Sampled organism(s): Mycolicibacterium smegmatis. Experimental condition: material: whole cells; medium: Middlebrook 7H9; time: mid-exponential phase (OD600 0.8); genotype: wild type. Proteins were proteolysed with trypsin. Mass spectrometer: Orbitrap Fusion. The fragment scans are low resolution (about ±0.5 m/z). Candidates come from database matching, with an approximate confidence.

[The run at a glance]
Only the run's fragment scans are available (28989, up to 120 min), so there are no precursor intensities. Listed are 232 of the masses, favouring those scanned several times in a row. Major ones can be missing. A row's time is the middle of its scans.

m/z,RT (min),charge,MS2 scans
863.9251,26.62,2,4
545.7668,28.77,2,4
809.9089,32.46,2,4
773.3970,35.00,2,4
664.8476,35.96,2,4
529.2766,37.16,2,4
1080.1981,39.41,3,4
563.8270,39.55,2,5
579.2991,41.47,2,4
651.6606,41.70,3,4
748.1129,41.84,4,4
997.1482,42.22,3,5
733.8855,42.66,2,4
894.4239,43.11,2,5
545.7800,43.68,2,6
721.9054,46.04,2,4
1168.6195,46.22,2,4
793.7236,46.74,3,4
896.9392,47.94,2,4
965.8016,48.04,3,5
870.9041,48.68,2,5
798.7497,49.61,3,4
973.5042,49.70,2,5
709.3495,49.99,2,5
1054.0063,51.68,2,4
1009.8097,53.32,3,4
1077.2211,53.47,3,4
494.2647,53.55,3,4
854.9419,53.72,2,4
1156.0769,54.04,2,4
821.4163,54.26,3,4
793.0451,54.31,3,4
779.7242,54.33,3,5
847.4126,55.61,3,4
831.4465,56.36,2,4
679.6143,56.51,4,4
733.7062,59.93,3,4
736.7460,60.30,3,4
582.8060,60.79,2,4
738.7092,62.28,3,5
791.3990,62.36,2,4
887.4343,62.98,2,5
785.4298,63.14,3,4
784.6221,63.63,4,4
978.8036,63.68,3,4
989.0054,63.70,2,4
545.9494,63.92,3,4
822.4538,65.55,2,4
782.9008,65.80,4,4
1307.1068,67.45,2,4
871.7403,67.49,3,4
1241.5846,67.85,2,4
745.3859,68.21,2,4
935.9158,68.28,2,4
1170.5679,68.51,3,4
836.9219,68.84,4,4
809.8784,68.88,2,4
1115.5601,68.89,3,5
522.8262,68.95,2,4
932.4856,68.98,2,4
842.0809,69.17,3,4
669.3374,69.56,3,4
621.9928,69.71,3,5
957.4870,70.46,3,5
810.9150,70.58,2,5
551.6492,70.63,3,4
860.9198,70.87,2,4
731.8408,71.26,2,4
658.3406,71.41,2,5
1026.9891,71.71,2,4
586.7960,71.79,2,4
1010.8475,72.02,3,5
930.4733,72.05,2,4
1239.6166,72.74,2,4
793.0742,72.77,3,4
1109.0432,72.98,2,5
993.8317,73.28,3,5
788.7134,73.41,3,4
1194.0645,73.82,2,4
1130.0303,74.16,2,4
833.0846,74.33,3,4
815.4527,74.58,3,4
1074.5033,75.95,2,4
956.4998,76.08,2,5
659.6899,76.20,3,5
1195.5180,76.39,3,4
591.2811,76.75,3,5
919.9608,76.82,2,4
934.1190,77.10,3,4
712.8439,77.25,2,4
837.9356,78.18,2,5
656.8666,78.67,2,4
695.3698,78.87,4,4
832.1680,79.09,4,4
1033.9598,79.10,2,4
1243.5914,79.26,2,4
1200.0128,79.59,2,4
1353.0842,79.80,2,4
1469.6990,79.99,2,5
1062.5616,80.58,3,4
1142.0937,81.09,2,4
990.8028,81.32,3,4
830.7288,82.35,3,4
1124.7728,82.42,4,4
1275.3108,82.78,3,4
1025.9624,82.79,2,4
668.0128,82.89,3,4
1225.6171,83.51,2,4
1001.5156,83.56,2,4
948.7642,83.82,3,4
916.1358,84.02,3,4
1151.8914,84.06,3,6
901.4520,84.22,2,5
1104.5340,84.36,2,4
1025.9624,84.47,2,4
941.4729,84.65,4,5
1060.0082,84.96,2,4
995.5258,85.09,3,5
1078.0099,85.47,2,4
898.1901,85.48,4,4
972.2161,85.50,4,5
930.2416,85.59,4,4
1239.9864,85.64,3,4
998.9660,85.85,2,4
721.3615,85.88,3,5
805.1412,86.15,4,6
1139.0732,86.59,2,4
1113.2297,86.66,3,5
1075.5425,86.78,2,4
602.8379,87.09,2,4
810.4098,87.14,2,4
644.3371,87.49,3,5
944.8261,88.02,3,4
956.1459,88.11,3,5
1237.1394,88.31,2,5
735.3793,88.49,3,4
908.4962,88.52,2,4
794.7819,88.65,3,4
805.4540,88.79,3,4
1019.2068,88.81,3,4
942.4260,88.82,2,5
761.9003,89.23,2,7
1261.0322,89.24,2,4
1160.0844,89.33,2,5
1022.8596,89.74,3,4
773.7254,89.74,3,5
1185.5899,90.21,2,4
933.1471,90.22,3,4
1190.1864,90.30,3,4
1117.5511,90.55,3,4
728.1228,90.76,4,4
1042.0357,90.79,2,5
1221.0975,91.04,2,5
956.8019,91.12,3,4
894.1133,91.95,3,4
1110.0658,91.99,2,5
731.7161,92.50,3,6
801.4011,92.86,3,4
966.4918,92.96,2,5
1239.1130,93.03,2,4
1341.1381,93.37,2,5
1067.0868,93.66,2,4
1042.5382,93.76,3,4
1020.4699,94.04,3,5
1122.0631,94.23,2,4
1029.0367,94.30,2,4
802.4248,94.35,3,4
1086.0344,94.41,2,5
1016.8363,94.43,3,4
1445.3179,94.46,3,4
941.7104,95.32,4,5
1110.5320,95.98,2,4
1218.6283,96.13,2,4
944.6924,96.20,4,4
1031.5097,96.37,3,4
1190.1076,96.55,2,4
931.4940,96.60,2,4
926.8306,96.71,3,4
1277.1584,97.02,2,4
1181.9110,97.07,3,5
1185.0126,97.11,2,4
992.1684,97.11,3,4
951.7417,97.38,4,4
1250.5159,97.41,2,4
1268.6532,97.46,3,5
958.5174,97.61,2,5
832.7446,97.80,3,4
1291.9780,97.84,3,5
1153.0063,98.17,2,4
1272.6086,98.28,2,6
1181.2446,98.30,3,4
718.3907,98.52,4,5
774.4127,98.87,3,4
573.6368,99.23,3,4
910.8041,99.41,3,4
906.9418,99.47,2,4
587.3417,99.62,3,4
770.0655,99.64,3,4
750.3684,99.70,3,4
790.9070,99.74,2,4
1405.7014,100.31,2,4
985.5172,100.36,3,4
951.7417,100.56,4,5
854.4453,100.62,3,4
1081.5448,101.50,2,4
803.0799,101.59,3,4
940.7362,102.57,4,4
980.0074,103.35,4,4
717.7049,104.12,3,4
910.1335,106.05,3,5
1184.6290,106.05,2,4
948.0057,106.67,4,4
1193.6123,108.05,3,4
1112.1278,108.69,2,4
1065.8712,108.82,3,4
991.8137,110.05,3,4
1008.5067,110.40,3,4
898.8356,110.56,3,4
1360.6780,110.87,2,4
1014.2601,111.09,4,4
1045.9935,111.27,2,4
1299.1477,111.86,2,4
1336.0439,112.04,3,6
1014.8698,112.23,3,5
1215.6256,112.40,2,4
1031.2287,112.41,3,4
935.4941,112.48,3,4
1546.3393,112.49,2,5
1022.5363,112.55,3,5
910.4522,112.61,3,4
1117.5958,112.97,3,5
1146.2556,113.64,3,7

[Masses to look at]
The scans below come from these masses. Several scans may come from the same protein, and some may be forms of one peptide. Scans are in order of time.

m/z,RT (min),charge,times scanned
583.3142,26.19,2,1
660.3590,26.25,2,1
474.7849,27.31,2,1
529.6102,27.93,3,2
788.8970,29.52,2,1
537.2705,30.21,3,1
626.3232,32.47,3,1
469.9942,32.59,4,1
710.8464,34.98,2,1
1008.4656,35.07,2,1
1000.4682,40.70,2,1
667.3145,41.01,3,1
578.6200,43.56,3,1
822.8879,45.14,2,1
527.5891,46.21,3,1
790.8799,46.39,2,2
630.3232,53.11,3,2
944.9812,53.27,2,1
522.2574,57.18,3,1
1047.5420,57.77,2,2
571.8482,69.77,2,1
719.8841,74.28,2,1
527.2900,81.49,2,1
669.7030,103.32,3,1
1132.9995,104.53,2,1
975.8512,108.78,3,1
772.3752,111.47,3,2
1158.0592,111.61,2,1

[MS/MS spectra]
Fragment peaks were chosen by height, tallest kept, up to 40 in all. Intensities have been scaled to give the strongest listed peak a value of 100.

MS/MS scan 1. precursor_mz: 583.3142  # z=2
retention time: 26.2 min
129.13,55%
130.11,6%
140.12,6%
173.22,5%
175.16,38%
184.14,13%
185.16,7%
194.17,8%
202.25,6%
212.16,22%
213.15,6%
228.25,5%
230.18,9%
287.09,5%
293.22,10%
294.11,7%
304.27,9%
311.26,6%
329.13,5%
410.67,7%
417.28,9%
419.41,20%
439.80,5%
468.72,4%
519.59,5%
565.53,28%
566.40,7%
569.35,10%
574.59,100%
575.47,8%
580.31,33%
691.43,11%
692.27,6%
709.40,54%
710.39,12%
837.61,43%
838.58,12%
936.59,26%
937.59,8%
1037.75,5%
Top candidate: QTVKEYIER - near certain, 99%
From: Acyl-[acyl-carrier-protein] dehydrogenase MbtN (MSMEI_5062, I7GDP0)
Fragment assignments:
y1+: 175.16
y2+: 304.27
y3+: 417.28
y4+: 580.31
y5+: 709.40
y6+: 837.61
y6++: 419.41
y7+: 936.59
y7++: 468.72
y8+: 1037.75
y8++: 519.59
b2+: 230.18
b3+: 329.13
y2-NH3+: 287.09
y5-H2O+: 691.43
b2-H2O+: 212.16
b3-H2O+: 311.26
b5-NH3+: 569.35
a2+: 202.25
prec-H2O++: 574.59
y5-H2O+ isotope: 692.27
y5+ isotope: 710.39
y6+ isotope: 838.58
y7+ isotope: 937.59

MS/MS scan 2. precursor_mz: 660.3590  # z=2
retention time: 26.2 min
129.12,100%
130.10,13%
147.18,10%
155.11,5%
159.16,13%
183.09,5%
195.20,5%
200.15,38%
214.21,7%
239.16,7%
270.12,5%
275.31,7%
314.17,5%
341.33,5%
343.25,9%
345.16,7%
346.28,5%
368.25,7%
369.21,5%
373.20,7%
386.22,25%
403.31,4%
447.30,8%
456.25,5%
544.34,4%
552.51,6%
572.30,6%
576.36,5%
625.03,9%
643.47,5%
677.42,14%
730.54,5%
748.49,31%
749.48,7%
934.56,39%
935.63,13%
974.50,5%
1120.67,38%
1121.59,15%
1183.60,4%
Top candidate: AKWWATETAKK - near certain, 99%
From: Acyl-[acyl-carrier-protein] dehydrogenase MbtN (MSMEI_5062, I7GDP0)
Fragment assignments:
y1+: 147.18
y2+: 275.31
y3+: 346.28
y4+: 447.30
y5+: 576.36
y6+: 677.42
y7+: 748.49
y8+: 934.56
y9+: 1120.67
y10++: 625.03
b2+: 200.15
b3+: 386.22
b4+: 572.30
b5+: 643.47
b8+: 974.50
y1-H2O+: 129.12
y7-H2O+: 730.54
b2-NH3+: 183.09
b3-H2O+: 368.25
a4+: 544.34
W immonium: 159.16
y7+ isotope: 749.48
y8+ isotope: 935.63
y9+ isotope: 1121.59

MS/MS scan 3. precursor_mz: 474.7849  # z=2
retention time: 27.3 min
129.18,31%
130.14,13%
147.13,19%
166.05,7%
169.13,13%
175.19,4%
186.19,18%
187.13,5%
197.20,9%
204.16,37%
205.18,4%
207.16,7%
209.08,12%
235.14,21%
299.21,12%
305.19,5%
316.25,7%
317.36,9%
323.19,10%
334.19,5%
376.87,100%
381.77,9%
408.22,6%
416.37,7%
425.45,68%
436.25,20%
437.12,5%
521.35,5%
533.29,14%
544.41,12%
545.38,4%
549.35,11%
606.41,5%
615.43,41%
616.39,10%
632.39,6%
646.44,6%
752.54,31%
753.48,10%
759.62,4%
Top candidate: VPHANLLGK - near certain, 99%
From: Acyl-[acyl-carrier-protein] dehydrogenase MbtN (MSMEI_5062, I7GDP0)
Fragment assignments:
y1+: 147.13
y2+: 204.16
y3+: 317.36
y5+: 544.41
y6+: 615.43
y7+: 752.54
y7++: 376.87
y8++: 425.45
b2+: 197.20
b3+: 334.19
b6+: 632.39
y1-H2O+: 129.18
y2-H2O+: 186.19
y3-H2O+: 299.21
b3-H2O+: 316.25
a2+: 169.13
y5+ isotope: 545.38
y6+ isotope: 616.39
y7+ isotope: 753.48

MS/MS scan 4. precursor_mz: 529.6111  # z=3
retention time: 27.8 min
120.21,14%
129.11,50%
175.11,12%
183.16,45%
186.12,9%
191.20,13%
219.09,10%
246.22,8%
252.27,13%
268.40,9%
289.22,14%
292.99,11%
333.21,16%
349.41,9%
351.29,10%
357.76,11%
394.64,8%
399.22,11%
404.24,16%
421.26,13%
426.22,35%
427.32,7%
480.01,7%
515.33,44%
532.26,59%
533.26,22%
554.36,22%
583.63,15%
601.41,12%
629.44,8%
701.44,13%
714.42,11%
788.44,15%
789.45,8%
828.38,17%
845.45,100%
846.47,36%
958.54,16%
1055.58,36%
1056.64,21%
Top candidate: KAFGQPIGSFQHNR - near certain, 99%
From: Acyl-[acyl-carrier-protein] dehydrogenase MbtN (MSMEI_5062, I7GDP0)
Fragment assignments:
y1+: 175.11
y2+: 289.22
y3+: 426.22
y4+: 554.36
y5+: 701.44
y5++: 351.29
y6+: 788.44
y6++: 394.64
y7+: 845.45
y8+: 958.54
y8++: 480.01
y9+: 1055.58
b4+: 404.24
b5+: 532.26
b6+: 629.44
y7-NH3+: 828.38
b2-NH3+: 183.16
b5-NH3+: 515.33
a6+: 601.41
F immonium: 120.21
y3+ isotope: 427.32
b5+ isotope: 533.26
y6+ isotope: 789.45
y7+ isotope: 846.47
y9+ isotope: 1056.64

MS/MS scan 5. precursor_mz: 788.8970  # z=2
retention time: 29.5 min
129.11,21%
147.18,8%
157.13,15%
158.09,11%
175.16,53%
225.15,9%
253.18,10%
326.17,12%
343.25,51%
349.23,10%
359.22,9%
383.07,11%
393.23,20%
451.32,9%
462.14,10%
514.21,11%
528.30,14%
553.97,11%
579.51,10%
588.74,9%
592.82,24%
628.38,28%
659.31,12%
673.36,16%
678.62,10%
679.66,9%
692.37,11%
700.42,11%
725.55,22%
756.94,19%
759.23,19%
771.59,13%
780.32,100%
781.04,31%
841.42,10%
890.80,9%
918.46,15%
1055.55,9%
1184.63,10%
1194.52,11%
Top candidate: RLIYNEEHEAFR - near certain, 99%
From: Acyl-[acyl-carrier-protein] dehydrogenase MbtN (MSMEI_5062, I7GDP0)
Fragment assignments:
y1+: 175.16
y3+: 393.23
y5+: 659.31
y9+: 1194.52
b7+: 918.46
b8+: 1055.55
b9+: 1184.63
b9++: 592.82
b10++: 628.38
y1-H2O+: 157.13
b2-NH3+: 253.18
b4-H2O+: 528.30
a1+: 129.11
prec-H2O++: 780.32

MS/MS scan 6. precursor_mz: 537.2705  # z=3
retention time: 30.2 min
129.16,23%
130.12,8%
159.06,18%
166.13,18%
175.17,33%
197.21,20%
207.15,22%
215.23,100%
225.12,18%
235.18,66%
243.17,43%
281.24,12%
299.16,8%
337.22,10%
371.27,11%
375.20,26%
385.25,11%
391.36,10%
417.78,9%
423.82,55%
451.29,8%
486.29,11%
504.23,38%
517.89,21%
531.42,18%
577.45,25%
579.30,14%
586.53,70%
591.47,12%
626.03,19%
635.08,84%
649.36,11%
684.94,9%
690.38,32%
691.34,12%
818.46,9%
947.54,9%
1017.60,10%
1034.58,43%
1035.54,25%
Top candidate: ELVPHSEKWEAER - near certain, 99%
From: Acyl-[acyl-carrier-protein] dehydrogenase MbtN (MSMEI_5062, I7GDP0)
Fragment assignments:
y1+: 175.17
y3+: 375.20
y4+: 504.23
y5+: 690.38
y6+: 818.46
y7+: 947.54
y8+: 1034.58
y8++: 517.89
y9++: 586.53
y9+++: 391.36
y10++: 635.08
y10+++: 423.82
b2+: 243.17
y4-H2O+: 486.29
y9-H2O++: 577.45
y10-H2O++: 626.03
b2-H2O+: 225.12
a2+: 215.23
prec-H2O+++: 531.42
W immonium: 159.06
y5+ isotope: 691.34
y8+ isotope: 1035.54

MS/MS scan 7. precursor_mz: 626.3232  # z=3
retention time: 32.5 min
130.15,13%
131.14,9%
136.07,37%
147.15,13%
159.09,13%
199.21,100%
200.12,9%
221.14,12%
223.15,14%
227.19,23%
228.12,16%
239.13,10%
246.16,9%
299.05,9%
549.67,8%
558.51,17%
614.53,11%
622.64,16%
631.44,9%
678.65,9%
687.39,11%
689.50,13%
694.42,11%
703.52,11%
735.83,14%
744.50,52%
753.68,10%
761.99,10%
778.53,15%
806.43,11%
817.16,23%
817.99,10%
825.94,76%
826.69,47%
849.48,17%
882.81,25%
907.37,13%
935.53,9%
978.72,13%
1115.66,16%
Top candidate: LIYNEEHEAFRQTVK - near certain, 99%
From: Acyl-[acyl-carrier-protein] dehydrogenase MbtN (MSMEI_5062, I7GDP0)
Fragment assignments:
y1+: 147.15
y2+: 246.16
y5+: 631.44
y6+: 778.53
y7+: 849.48
y8+: 978.72
y9+: 1115.66
y9++: 558.51
y11++: 687.39
y12++: 744.50
y13++: 825.94
y14++: 882.81
b2+: 227.19
y1-NH3+: 130.15
a2+: 199.21
Y immonium: 136.07

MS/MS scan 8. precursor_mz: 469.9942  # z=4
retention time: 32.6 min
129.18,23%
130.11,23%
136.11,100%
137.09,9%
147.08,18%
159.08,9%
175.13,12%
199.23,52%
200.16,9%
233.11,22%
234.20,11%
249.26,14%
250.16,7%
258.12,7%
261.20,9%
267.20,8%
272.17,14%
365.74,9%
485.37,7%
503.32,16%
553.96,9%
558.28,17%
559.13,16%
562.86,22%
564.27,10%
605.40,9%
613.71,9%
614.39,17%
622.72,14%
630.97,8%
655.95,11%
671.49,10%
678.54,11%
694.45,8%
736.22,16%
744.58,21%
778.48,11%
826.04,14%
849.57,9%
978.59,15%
The same neutral mass as scan 7, in a different charge state and at about the same time. Recurring here: that scan's y1+, y6+, y7+, y8+, y9++, y12++ and y13++.
Top candidate: LIYNEEHEAFRQTVK - near certain, 99%
From: Acyl-[acyl-carrier-protein] dehydrogenase MbtN (MSMEI_5062, I7GDP0)
Fragment assignments:
y1+: 147.08
y6+: 778.48
y7+: 849.57
y8+: 978.59
y9++: 558.28
y10++: 622.72
y12++: 744.58
y13++: 826.04
y1-H2O+: 129.18
y11-H2O++: 678.54
a2+: 199.23
Y immonium: 136.11

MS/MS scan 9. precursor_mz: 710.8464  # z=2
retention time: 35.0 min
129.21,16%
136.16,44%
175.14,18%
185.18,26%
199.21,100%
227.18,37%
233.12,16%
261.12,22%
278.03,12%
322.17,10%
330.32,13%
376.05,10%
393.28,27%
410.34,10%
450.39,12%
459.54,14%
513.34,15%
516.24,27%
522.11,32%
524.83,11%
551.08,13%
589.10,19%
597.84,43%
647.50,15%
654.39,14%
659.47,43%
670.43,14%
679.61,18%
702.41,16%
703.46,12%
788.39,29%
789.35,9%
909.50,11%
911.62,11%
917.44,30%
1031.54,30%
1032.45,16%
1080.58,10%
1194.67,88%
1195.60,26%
Against scan 5, the neutral mass is about 156.10 Da lighter. Recurring here: scan 5's y1+, y3+, y5+ and y9+.
Top candidate: LIYNEEHEAFR - near certain, 99%
From: Acyl-[acyl-carrier-protein] dehydrogenase MbtN (MSMEI_5062, I7GDP0)
Fragment assignments:
y1+: 175.14
y2+: 322.17
y3+: 393.28
y4+: 522.11
y5+: 659.47
y5++: 330.32
y6+: 788.39
y7+: 917.44
y7++: 459.54
y8+: 1031.54
y8++: 516.24
y9+: 1194.67
y9++: 597.84
y10++: 654.39
b2+: 227.18
a2+: 199.21
b7++ or y7-H2O++: 450.39
Y immonium: 136.16
y6+ isotope: 789.35
y8+ isotope: 1032.45
y9+ isotope: 1195.60

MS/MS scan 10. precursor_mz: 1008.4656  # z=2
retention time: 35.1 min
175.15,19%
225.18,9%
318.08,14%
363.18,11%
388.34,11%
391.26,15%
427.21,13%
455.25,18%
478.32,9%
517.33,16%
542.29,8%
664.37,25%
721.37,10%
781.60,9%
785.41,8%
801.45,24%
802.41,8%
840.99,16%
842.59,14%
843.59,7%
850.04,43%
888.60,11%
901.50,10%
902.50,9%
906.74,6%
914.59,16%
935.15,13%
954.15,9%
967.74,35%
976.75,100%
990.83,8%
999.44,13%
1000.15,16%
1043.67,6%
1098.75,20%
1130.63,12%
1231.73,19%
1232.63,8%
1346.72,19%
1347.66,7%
Top candidate: M[Oxidation]GLHSQDTSELHFENVR - near certain, 99%
From: Acyl-[acyl-carrier-protein] dehydrogenase MbtN (MSMEI_5062, I7GDP0)
Fragment assignments:
y1+: 175.15
y3+: 388.34
y4+: 517.33
y5+: 664.37
y6+: 801.45
y7+: 914.59
y8+: 1043.67
y9+: 1130.63
y10+: 1231.73
y11+: 1346.72
y13++: 781.60
y14++: 850.04
y15++: 906.74
y16++: 935.15
b3+: 318.08
b4+: 455.25
b5+: 542.29
b7+: 785.41
y14-H2O++: 840.99
a4+: 427.21
prec-H2O++: 999.44
y6+ isotope: 802.41
y10+ isotope: 1232.63
y11+ isotope: 1347.66

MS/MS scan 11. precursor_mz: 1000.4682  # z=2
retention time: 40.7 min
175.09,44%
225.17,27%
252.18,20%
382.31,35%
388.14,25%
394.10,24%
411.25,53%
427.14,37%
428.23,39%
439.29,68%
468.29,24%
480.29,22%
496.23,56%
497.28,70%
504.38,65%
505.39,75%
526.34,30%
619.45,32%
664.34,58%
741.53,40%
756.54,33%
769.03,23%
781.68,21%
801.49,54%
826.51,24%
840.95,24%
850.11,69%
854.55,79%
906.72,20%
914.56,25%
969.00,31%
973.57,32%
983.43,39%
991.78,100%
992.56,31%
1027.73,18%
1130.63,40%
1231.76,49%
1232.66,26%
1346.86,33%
Compared with scan 10, this peptide measures about 15.99 Da lighter. Recurring here: that scan's y6+, y7+, y9+, y10+, y11+, y13++, y14++ and y15++. Shifted by that mass: scan 10's b4+ to 439.29, b5+ to 526.34.
Top candidate: MGLHSQDTSELHFENVR - near certain, 99%
From: Acyl-[acyl-carrier-protein] dehydrogenase MbtN (MSMEI_5062, I7GDP0)
Fragment assignments:
y1+: 175.09
y3+: 388.14
y5+: 664.34
y6+: 801.49
y7+: 914.56
y9+: 1130.63
y10+: 1231.76
y11+: 1346.86
y13++: 781.68
y14++: 850.11
y15++: 906.72
b4+: 439.29
b5+: 526.34
y14-H2O++: 840.95
a4+: 411.25
prec-H2O++: 991.78
y10+ isotope: 1232.66

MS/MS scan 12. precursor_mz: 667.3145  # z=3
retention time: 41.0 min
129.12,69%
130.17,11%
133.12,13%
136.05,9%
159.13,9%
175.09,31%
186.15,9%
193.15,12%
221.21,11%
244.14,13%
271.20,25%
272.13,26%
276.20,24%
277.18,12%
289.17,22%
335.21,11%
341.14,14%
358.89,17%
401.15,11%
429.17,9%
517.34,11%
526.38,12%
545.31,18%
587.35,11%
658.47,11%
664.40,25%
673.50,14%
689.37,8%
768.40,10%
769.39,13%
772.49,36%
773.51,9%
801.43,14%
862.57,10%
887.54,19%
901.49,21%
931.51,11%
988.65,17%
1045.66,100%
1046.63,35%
Same neutral mass as scan 11, in a different charge state and at about the same time. The peaks in common include that scan's b5+, y1+, y5+ and y6+.
Top candidate: MGLHSQDTSELHFENVR - very likely, 90%
From: Acyl-[acyl-carrier-protein] dehydrogenase MbtN (MSMEI_5062, I7GDP0)
Fragment assignments:
y1+: 175.09
y4+: 517.34
y5+: 664.40
y6+: 801.43
b5+: 526.38
b7+: 769.39
y13-H2O++: 772.49

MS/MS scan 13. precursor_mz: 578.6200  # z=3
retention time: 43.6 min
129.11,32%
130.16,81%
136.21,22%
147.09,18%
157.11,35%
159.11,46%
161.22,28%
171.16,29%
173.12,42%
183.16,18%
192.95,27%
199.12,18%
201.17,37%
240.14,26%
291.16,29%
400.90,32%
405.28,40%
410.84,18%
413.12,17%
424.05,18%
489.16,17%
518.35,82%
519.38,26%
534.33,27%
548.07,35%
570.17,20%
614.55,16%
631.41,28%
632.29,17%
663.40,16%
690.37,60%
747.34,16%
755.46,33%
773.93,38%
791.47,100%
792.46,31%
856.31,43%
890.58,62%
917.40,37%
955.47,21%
Top candidate: TSAVRDGDDWIINGSK - very likely, 90%
From: Acyl-[acyl-carrier-protein] dehydrogenase MbtN (MSMEI_5062, I7GDP0)
Fragment assignments:
y1+: 147.09
y3+: 291.16
y4+: 405.28
y5+: 518.35
y6+: 631.41
b9+: 917.40
y1-H2O+: 129.11
a2+: 161.22
W immonium: 159.11
y5+ isotope: 519.38

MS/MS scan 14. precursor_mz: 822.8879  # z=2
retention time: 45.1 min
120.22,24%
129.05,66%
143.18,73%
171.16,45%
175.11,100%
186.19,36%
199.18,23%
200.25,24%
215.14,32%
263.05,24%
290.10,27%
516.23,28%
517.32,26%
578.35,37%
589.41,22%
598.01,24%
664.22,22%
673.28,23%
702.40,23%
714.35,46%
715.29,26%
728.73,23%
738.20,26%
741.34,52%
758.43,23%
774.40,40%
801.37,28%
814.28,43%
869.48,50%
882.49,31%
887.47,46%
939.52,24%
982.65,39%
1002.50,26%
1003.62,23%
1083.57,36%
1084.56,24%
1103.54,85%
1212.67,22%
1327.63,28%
Top candidate: AVFDETLQYC[Carbamidomethyl]KDR - near certain, 99%
From: Acyl-[acyl-carrier-protein] dehydrogenase MbtN (MSMEI_5062, I7GDP0)
Fragment assignments:
y1+: 175.11
y2+: 290.10
y4+: 578.35
y5+: 741.34
y6+: 869.48
y7+: 982.65
y8+: 1083.57
y9+: 1212.67
y10+: 1327.63
y10++: 664.22
y11++: 738.20
b2+: 171.16
y9-H2O++: 598.01
b7-H2O+: 758.43
b8-NH3+: 887.47
a2+: 143.18
prec-H2O++: 814.28
F immonium: 120.22
y8+ isotope: 1084.56

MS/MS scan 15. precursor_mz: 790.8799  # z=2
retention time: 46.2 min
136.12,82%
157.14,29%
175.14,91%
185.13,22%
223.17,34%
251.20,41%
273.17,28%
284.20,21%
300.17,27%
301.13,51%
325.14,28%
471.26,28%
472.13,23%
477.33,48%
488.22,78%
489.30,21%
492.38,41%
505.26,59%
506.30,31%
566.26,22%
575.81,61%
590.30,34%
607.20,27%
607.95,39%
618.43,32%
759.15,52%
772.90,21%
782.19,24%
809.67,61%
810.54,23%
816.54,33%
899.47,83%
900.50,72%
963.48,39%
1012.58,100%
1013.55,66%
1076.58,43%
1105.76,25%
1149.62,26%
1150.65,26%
Top candidate: GFYHLM[Oxidation]TNLPSER - near certain, 99%
From: Acyl-[acyl-carrier-protein] dehydrogenase MbtN (MSMEI_5062, I7GDP0)
Fragment assignments:
y1+: 175.14
y4+: 488.22
y7+: 816.54
y8+: 963.48
y9+: 1076.58
y10++: 607.20
b4+: 505.26
b5+: 618.43
y1-H2O+: 157.14
y4-NH3+: 471.26
a5+: 590.30
prec-H2O++: 782.19
Y immonium: 136.12
y4+ isotope: 489.30

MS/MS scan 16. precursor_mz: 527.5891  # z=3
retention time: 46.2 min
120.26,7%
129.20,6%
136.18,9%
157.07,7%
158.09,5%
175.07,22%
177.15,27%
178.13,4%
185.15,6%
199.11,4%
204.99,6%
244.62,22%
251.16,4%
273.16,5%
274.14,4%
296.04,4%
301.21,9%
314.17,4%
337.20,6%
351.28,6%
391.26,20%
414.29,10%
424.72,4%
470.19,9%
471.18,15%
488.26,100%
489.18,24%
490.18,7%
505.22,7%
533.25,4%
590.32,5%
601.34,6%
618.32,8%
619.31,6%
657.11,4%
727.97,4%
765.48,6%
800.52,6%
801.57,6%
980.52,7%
Same neutral mass as scan 15, in a different charge state and at about the same time. Shared peaks include scan 15's b4+, b5+, y1+ and y4+.
Top candidate: GFYHLM[Oxidation]TNLPSER - near certain, 99%
From: Acyl-[acyl-carrier-protein] dehydrogenase MbtN (MSMEI_5062, I7GDP0)
Fragment assignments:
y1+: 175.07
y3+: 391.26
y4+: 488.26
y4++: 244.62
y5+: 601.34
y5++: 301.21
b2+: 204.99
b4+: 505.22
b5+: 618.32
b6+: 765.48
b8+: 980.52
y1-H2O+: 157.07
y4-H2O+: 470.19
y4-NH3+: 471.18
b7-H2O++: 424.72
a2+: 177.15
a5+: 590.32
Y immonium: 136.18
y4+ isotope: 489.18

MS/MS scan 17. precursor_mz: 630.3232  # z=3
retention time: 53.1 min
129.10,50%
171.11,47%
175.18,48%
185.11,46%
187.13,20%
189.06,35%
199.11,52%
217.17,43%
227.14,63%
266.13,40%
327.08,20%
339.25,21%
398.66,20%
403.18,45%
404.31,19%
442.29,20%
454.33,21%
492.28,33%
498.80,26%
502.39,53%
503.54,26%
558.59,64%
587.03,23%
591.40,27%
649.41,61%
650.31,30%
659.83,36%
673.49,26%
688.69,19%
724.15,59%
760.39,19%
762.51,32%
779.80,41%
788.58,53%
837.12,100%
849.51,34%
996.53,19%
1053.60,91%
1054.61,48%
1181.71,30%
Top candidate: TDPEAGHKGFSLFVVER - near certain, 99%
From: Acyl-[acyl-carrier-protein] dehydrogenase MbtN (MSMEI_5062, I7GDP0)
Fragment assignments:
y1+: 175.18
y3+: 403.18
y4+: 502.39
y5+: 649.41
y6+: 762.51
y7+: 849.51
y8+: 996.53
y8++: 498.80
y9+: 1053.60
y10+: 1181.71
y10++: 591.40
y11++: 659.83
y12++: 688.69
y13++: 724.15
y14++: 788.58
y15++: 837.12
y15+++: 558.59
b2+: 217.17
b2-H2O+: 199.11
a2+: 189.06
y5+ isotope: 650.31
y9+ isotope: 1054.61

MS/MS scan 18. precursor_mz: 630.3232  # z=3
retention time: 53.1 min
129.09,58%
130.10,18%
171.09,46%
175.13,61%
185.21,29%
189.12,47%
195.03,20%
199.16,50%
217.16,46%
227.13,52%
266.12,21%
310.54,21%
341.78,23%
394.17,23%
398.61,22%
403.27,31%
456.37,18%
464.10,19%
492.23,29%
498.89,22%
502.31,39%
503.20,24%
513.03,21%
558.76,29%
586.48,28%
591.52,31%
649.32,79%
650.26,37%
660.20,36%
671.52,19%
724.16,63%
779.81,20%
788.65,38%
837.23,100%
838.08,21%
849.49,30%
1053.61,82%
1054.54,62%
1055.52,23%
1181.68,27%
Same precursor as scan 17 and at about the same time. The peaks in common include scan 17's y8++, y9+, y10+, y10++, y11++, y13++, y14++ and y15++.
Top candidate: TDPEAGHKGFSLFVVER - near certain, 99%
From: Acyl-[acyl-carrier-protein] dehydrogenase MbtN (MSMEI_5062, I7GDP0)
Fragment assignments:
y1+: 175.13
y3+: 403.27
y4+: 502.31
y5+: 649.32
y7+: 849.49
y8++: 498.89
y9+: 1053.61
y10+: 1181.68
y10++: 591.52
y11++: 660.20
y13++: 724.16
y14++: 788.65
y15++: 837.23
b2+: 217.16
a2+: 189.12
y5+ isotope: 650.26
y9+ isotope: 1054.54

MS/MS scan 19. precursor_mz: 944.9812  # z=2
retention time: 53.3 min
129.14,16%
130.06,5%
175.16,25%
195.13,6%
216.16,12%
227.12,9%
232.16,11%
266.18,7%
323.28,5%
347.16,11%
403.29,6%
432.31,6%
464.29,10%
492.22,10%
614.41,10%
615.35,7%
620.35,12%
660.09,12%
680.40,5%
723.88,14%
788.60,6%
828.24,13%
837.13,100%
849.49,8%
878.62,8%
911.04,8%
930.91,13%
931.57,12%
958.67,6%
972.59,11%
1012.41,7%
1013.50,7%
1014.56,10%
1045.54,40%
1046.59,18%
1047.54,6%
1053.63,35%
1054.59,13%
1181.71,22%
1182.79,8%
Same neutral mass as scan 17, at another charge and at about the same time. The peaks in common include scan 17's y3+, y7+, y9+, y10+, y11++, y13++, y14++ and y15++.
Top candidate: TDPEAGHKGFSLFVVER - near certain, 99%
From: Acyl-[acyl-carrier-protein] dehydrogenase MbtN (MSMEI_5062, I7GDP0)
Fragment assignments:
y1+: 175.16
y3+: 403.29
y7+: 849.49
y9+: 1053.63
y10+: 1181.71
y11++: 660.09
y13++: 723.88
y14++: 788.60
y15++: 837.13
y15-H2O++: 828.24
a7+: 680.40
a10+: 1012.41
y9+ isotope: 1054.59
y10+ isotope: 1182.79

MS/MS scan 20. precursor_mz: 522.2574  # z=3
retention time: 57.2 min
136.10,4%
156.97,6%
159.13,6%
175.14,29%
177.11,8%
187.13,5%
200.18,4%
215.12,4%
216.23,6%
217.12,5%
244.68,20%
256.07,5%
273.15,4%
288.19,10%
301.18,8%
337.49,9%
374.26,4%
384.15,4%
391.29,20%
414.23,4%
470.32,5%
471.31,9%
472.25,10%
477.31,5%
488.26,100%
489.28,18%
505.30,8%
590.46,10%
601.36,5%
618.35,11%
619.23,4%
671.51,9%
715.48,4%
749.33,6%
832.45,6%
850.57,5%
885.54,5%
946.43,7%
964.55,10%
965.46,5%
Compared with scan 15, this peptide measures about 15.99 Da lighter. The peaks in common include scan 15's b4+, b5+, y1+ and y4+.
Top candidate: GFYHLMTNLPSER - near certain, 99%
From: Acyl-[acyl-carrier-protein] dehydrogenase MbtN (MSMEI_5062, I7GDP0)
Fragment assignments:
y1+: 175.14
y3+: 391.29
y4+: 488.26
y4++: 244.68
y5+: 601.36
y5++: 301.18
y6+: 715.48
b4+: 505.30
b5+: 618.35
b6+: 749.33
b7+: 850.57
b8+: 964.55
y3-NH3+: 374.26
y4-H2O+: 470.32
y4-NH3+: 471.31
y10-H2O++: 590.46
b2-H2O+: 187.13
b7-H2O+: 832.45
b8-H2O+: 946.43
a2+: 177.11
a4+: 477.31
Y immonium: 136.10
y4+ isotope: 489.28
b5+ isotope: 619.23
b8+ isotope: 965.46

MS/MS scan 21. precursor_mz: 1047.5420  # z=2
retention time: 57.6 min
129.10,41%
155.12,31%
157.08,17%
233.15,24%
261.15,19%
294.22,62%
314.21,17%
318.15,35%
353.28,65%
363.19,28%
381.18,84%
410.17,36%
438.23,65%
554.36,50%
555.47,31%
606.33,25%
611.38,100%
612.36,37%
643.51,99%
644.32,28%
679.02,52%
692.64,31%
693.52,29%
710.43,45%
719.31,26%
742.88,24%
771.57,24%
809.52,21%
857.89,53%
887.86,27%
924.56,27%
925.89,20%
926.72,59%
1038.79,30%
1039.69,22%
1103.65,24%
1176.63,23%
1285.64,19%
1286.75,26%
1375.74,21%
Top candidate: SGVHGPALSLHNDVVGPYFK - near certain, 99%
From: Acyl-[acyl-carrier-protein] dehydrogenase MbtN (MSMEI_5062, I7GDP0)
Fragment assignments:
y2+: 294.22
y4+: 554.36
y5+: 611.38
y6+: 710.43
y7+: 809.52
y8+: 924.56
y12+: 1375.74
y16++: 857.89
y17++: 925.89
b4+: 381.18
b5+: 438.23
b7+: 606.33
b8+: 719.31
b13+: 1285.64
b13++: 643.51
b15++: 742.88
y1-H2O+: 129.10
b4-H2O+: 363.19
a4+: 353.28
prec-H2O++: 1038.79
y5+ isotope: 612.36

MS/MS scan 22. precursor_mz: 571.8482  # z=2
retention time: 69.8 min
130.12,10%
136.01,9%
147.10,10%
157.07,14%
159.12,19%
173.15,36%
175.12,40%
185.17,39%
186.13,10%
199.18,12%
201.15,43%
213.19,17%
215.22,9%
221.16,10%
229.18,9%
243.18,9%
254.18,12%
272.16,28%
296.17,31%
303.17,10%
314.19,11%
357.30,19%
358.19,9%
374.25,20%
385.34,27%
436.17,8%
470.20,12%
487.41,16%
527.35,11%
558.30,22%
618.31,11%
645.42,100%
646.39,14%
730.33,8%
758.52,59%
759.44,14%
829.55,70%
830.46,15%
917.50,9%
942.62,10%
Top candidate: LSIAISAIAGAR - near certain, 99%
From: Acyl-[acyl-carrier-protein] dehydrogenase MbtN (MSMEI_5062, I7GDP0)
Fragment assignments:
y1+: 175.12
y3+: 303.17
y4+: 374.25
y5+: 487.41
y6+: 558.30
y7+: 645.42
y8+: 758.52
y9+: 829.55
y10+: 942.62
b2+: 201.15
b3+: 314.19
b4+: 385.34
y1-H2O+: 157.07
y2-NH3+: 229.18
b3-H2O+: 296.17
a2+: 173.15
a4+: 357.30
y7+ isotope: 646.39
y8+ isotope: 759.44
y9+ isotope: 830.46

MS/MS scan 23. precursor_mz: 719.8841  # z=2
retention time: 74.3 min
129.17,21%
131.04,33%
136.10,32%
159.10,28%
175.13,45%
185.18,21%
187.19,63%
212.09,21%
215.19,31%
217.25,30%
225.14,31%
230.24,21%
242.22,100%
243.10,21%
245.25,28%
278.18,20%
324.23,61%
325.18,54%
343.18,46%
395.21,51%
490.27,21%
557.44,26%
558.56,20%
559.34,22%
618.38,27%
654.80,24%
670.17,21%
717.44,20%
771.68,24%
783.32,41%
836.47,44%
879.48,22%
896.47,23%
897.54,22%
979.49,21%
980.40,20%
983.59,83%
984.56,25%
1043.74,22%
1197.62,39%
Top candidate: IQTIFGGTTEIMK - near certain, 99%
From: Acyl-[acyl-carrier-protein] dehydrogenase MbtN (MSMEI_5062, I7GDP0)
Fragment assignments:
y2+: 278.18
y8+: 836.47
y9+: 983.59
y11+: 1197.62
b2+: 242.22
b3+: 343.18
b7+: 717.44
y1-H2O+: 129.17
b2-NH3+: 225.14
y9+ isotope: 984.56

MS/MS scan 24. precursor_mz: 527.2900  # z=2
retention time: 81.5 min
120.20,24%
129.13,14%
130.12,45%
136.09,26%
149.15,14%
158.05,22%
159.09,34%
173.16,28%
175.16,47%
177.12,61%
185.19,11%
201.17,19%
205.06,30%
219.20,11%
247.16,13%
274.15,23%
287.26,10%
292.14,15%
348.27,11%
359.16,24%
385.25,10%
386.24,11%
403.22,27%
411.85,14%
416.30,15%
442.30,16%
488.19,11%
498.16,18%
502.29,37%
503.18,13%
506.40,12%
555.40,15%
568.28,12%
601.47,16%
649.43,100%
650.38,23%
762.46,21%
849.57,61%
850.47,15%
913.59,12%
Relative to scan 17, this peptide measures about 835.38 Da lighter. The peaks in common include that scan's y1+, y3+, y4+, y5+, y6+ and y7+.
Top candidate: GFSLFVVER - near certain, 99%
From: Acyl-[acyl-carrier-protein] dehydrogenase MbtN (MSMEI_5062, I7GDP0)
Fragment assignments:
y1+: 175.16
y3+: 403.22
y4+: 502.29
y5+: 649.43
y6+: 762.46
y7+: 849.57
b2+: 205.06
b3+: 292.14
y3-H2O+: 385.25
y3-NH3+: 386.24
b3-H2O+: 274.15
a2+: 177.12
F immonium: 120.20
y4+ isotope: 503.18
y5+ isotope: 650.38
y7+ isotope: 850.47

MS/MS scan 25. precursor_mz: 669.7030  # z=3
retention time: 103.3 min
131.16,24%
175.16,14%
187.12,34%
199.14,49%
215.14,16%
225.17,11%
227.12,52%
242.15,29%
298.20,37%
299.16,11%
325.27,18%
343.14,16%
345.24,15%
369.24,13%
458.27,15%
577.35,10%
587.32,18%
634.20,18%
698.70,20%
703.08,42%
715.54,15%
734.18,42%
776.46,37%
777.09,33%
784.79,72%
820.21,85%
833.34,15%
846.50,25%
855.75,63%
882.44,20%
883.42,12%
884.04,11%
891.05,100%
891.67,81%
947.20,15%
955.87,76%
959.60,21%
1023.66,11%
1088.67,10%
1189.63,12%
Relative to scan 23, the neutral mass is about 568.33 Da heavier. Recurring here: that scan's b2+ and b3+. Shifted by that mass: scan 23's y2+ to 846.50 (y7+ here).
Top candidate: IQTIFGGTTEIMKEIIGR - near certain, 99%
From: Acyl-[acyl-carrier-protein] dehydrogenase MbtN (MSMEI_5062, I7GDP0)
Fragment assignments:
y1+: 175.16
y3+: 345.24
y4+: 458.27
y5+: 587.32
y6+: 715.54
y7+: 846.50
y8+: 959.60
y9+: 1088.67
y10+: 1189.63
y13++: 703.08
y14++: 776.46
y15++: 833.34
b2+: 242.15
b3+: 343.14
y2-NH3+: 215.14
b2-NH3+: 225.17
b3-H2O+: 325.27

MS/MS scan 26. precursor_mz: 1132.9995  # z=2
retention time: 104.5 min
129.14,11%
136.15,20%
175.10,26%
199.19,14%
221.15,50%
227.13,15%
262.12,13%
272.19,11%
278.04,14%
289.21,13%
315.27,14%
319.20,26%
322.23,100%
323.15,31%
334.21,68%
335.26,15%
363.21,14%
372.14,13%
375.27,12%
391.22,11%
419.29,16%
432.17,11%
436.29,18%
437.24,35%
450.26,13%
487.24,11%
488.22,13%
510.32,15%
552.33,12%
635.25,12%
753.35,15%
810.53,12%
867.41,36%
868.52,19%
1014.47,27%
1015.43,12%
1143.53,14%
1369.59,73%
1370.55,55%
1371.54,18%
Top candidate: YGLIGFNMPEEFGGGGSDDFR - near certain, 99%
From: Acyl-[acyl-carrier-protein] dehydrogenase MbtN (MSMEI_5062, I7GDP0)
Fragment assignments:
y1+: 175.10
y2+: 322.23
y3+: 437.24
y4+: 552.33
y7+: 753.35
y8+: 810.53
y9+: 867.41
y10+: 1014.47
y11+: 1143.53
y13+: 1369.59
b2+: 221.15
b3+: 334.21
b5-NH3+: 487.24
a4+: 419.29
y10+ isotope: 1015.43
y13+ isotope: 1370.55

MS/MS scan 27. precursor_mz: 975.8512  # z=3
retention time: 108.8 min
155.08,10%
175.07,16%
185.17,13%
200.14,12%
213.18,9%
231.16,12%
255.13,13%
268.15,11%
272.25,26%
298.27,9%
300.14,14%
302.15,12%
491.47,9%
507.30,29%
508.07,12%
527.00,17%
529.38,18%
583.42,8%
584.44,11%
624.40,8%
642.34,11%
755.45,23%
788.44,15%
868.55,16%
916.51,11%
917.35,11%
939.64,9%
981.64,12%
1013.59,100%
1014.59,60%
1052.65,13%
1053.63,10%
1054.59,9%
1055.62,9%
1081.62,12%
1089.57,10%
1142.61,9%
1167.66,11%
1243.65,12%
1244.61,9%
Top candidate: WLPGITSGELIIAIAM[Oxidation]TEPGAGSDLAGIR - very likely, 90%
From: Acyl-[acyl-carrier-protein] dehydrogenase MbtN (MSMEI_5062, I7GDP0)
Fragment assignments:
y1+: 175.07
y5+: 529.38
y8+: 788.44
y10+: 916.51
y11+: 1013.59
y11++: 507.30
y12+: 1142.61
y13+: 1243.65
b2+: 300.14
b7+: 755.45
b11+: 1167.66
b11++: 584.44
a2+: 272.25
y11+ isotope: 1014.59
y13+ isotope: 1244.61

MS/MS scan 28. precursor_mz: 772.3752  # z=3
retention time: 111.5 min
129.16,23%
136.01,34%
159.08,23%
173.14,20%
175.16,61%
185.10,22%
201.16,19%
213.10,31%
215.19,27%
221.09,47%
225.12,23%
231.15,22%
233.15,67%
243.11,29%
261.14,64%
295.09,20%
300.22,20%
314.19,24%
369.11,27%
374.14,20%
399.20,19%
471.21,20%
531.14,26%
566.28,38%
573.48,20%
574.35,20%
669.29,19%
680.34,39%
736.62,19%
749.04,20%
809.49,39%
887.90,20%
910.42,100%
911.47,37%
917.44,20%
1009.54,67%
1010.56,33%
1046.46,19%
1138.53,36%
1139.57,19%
Top candidate: FLLAEMETELEVTENYIDR - near certain, 99%
From: Acyl-[acyl-carrier-protein] dehydrogenase MbtN (MSMEI_5062, I7GDP0)
Fragment assignments:
y1+: 175.16
y4+: 566.28
y5+: 680.34
y7+: 910.42
y8+: 1009.54
y9+: 1138.53
b2+: 261.14
b3+: 374.14
b5+: 574.35
b2-H2O+: 243.11
b8-H2O+: 917.44
b9-H2O+: 1046.46
a2+: 233.15
y6+ or b14-H2O++: 809.49
Y immonium: 136.01
y7+ isotope: 911.47
y8+ isotope: 1010.56
y9+ isotope: 1139.57

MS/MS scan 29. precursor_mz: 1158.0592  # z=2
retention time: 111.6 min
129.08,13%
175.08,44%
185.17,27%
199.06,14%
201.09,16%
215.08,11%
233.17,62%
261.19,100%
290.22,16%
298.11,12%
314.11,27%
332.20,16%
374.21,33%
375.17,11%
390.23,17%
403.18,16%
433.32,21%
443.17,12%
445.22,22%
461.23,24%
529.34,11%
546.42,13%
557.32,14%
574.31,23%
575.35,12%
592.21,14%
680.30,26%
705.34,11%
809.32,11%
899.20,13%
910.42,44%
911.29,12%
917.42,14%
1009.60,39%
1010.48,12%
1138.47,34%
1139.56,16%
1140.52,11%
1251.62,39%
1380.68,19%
Same neutral mass as scan 28, at another charge and at about the same time. Recurring here: that scan's b2+, b3+, b5+, y1+, y5+, y7+, y8+ and y9+.
Top candidate: FLLAEMETELEVTENYIDR - near certain, 99%
From: Acyl-[acyl-carrier-protein] dehydrogenase MbtN (MSMEI_5062, I7GDP0)
Fragment assignments:
y1+: 175.08
y2+: 290.22
y3+: 403.18
y5+: 680.30
y6+: 809.32
y7+: 910.42
y8+: 1009.60
y9+: 1138.47
y10+: 1251.62
y11+: 1380.68
b2+: 261.19
b3+: 374.21
b4+: 445.22
b5+: 574.31
b6+: 705.34
b5-NH3+: 557.32
b8-H2O+: 917.42
a2+: 233.17
b3+ isotope: 375.17
b5+ isotope: 575.35
y7+ isotope: 911.29
y8+ isotope: 1010.48
y9+ isotope: 1139.56

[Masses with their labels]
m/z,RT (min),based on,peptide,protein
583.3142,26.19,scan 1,QTVKEYIER,Acyl-[acyl-carrier-protein] dehydrogenase MbtN (I7GDP0)
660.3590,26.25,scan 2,AKWWATETAKK,Acyl-[acyl-carrier-protein] dehydrogenase MbtN (I7GDP0)
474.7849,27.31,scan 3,VPHANLLGK,Acyl-[acyl-carrier-protein] dehydrogenase MbtN (I7GDP0)
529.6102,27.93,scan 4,KAFGQPIGSFQHNR,Acyl-[acyl-carrier-protein] dehydrogenase MbtN (I7GDP0)
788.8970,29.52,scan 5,RLIYNEEHEAFR,Acyl-[acyl-carrier-protein] dehydrogenase MbtN (I7GDP0)
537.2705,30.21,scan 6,ELVPHSEKWEAER,Acyl-[acyl-carrier-protein] dehydrogenase MbtN (I7GDP0)
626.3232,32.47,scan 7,LIYNEEHEAFRQTVK,Acyl-[acyl-carrier-protein] dehydrogenase MbtN (I7GDP0)
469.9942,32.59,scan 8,LIYNEEHEAFRQTVK,Acyl-[acyl-carrier-protein] dehydrogenase MbtN (I7GDP0)
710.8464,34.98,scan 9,LIYNEEHEAFR,Acyl-[acyl-carrier-protein] dehydrogenase MbtN (I7GDP0)
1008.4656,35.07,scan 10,M[Oxidation]GLHSQDTSELHFENVR,Acyl-[acyl-carrier-protein] dehydrogenase MbtN (I7GDP0)
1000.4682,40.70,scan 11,MGLHSQDTSELHFENVR,Acyl-[acyl-carrier-protein] dehydrogenase MbtN (I7GDP0)
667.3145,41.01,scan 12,MGLHSQDTSELHFENVR,Acyl-[acyl-carrier-protein] dehydrogenase MbtN (I7GDP0)
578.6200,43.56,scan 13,TSAVRDGDDWIINGSK,Acyl-[acyl-carrier-protein] dehydrogenase MbtN (I7GDP0)
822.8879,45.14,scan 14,AVFDETLQYC[Carbamidomethyl]KDR,Acyl-[acyl-carrier-protein] dehydrogenase MbtN (I7GDP0)
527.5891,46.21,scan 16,GFYHLM[Oxidation]TNLPSER,Acyl-[acyl-carrier-protein] dehydrogenase MbtN (I7GDP0)
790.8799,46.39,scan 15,GFYHLM[Oxidation]TNLPSER,Acyl-[acyl-carrier-protein] dehydrogenase MbtN (I7GDP0)
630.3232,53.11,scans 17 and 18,TDPEAGHKGFSLFVVER,Acyl-[acyl-carrier-protein] dehydrogenase MbtN (I7GDP0)
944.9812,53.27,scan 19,TDPEAGHKGFSLFVVER,Acyl-[acyl-carrier-protein] dehydrogenase MbtN (I7GDP0)
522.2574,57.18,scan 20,GFYHLMTNLPSER,Acyl-[acyl-carrier-protein] dehydrogenase MbtN (I7GDP0)
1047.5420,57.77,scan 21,SGVHGPALSLHNDVVGPYFK,Acyl-[acyl-carrier-protein] dehydrogenase MbtN (I7GDP0)
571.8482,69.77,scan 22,LSIAISAIAGAR,Acyl-[acyl-carrier-protein] dehydrogenase MbtN (I7GDP0)
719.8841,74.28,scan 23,IQTIFGGTTEIMK,Acyl-[acyl-carrier-protein] dehydrogenase MbtN (I7GDP0)
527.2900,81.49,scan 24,GFSLFVVER,Acyl-[acyl-carrier-protein] dehydrogenase MbtN (I7GDP0)
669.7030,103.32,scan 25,IQTIFGGTTEIMKEIIGR,Acyl-[acyl-carrier-protein] dehydrogenase MbtN (I7GDP0)
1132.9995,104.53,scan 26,YGLIGFNMPEEFGGGGSDDFR,Acyl-[acyl-carrier-protein] dehydrogenase MbtN (I7GDP0)
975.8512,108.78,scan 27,WLPGITSGELIIAIAM[Oxidation]TEPGAGSDLAGIR,Acyl-[acyl-carrier-protein] dehydrogenase MbtN (I7GDP0)
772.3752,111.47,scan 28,FLLAEMETELEVTENYIDR,Acyl-[acyl-carrier-protein] dehydrogenase MbtN (I7GDP0)
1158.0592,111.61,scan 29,FLLAEMETELEVTENYIDR,Acyl-[acyl-carrier-protein] dehydrogenase MbtN (I7GDP0)

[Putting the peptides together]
- Scans 1, 2, 3, 4, 5, 6, 7, 8, 9, 10, 11, 12, 13, 14, 15, 16, 17, 18, 19, 20, 21, 22, 23, 24, 25, 26, 27, 28 and 29: 21 peptides of Acyl-[acyl-carrier-protein] dehydrogenase MbtN (MSMEI_5062, I7GDP0). These scans cover residues 3-36, 49-69, 81-100, 111-155, 173-189, 203-228, 232-302, 320-330 and 359-376 of its 380 residues.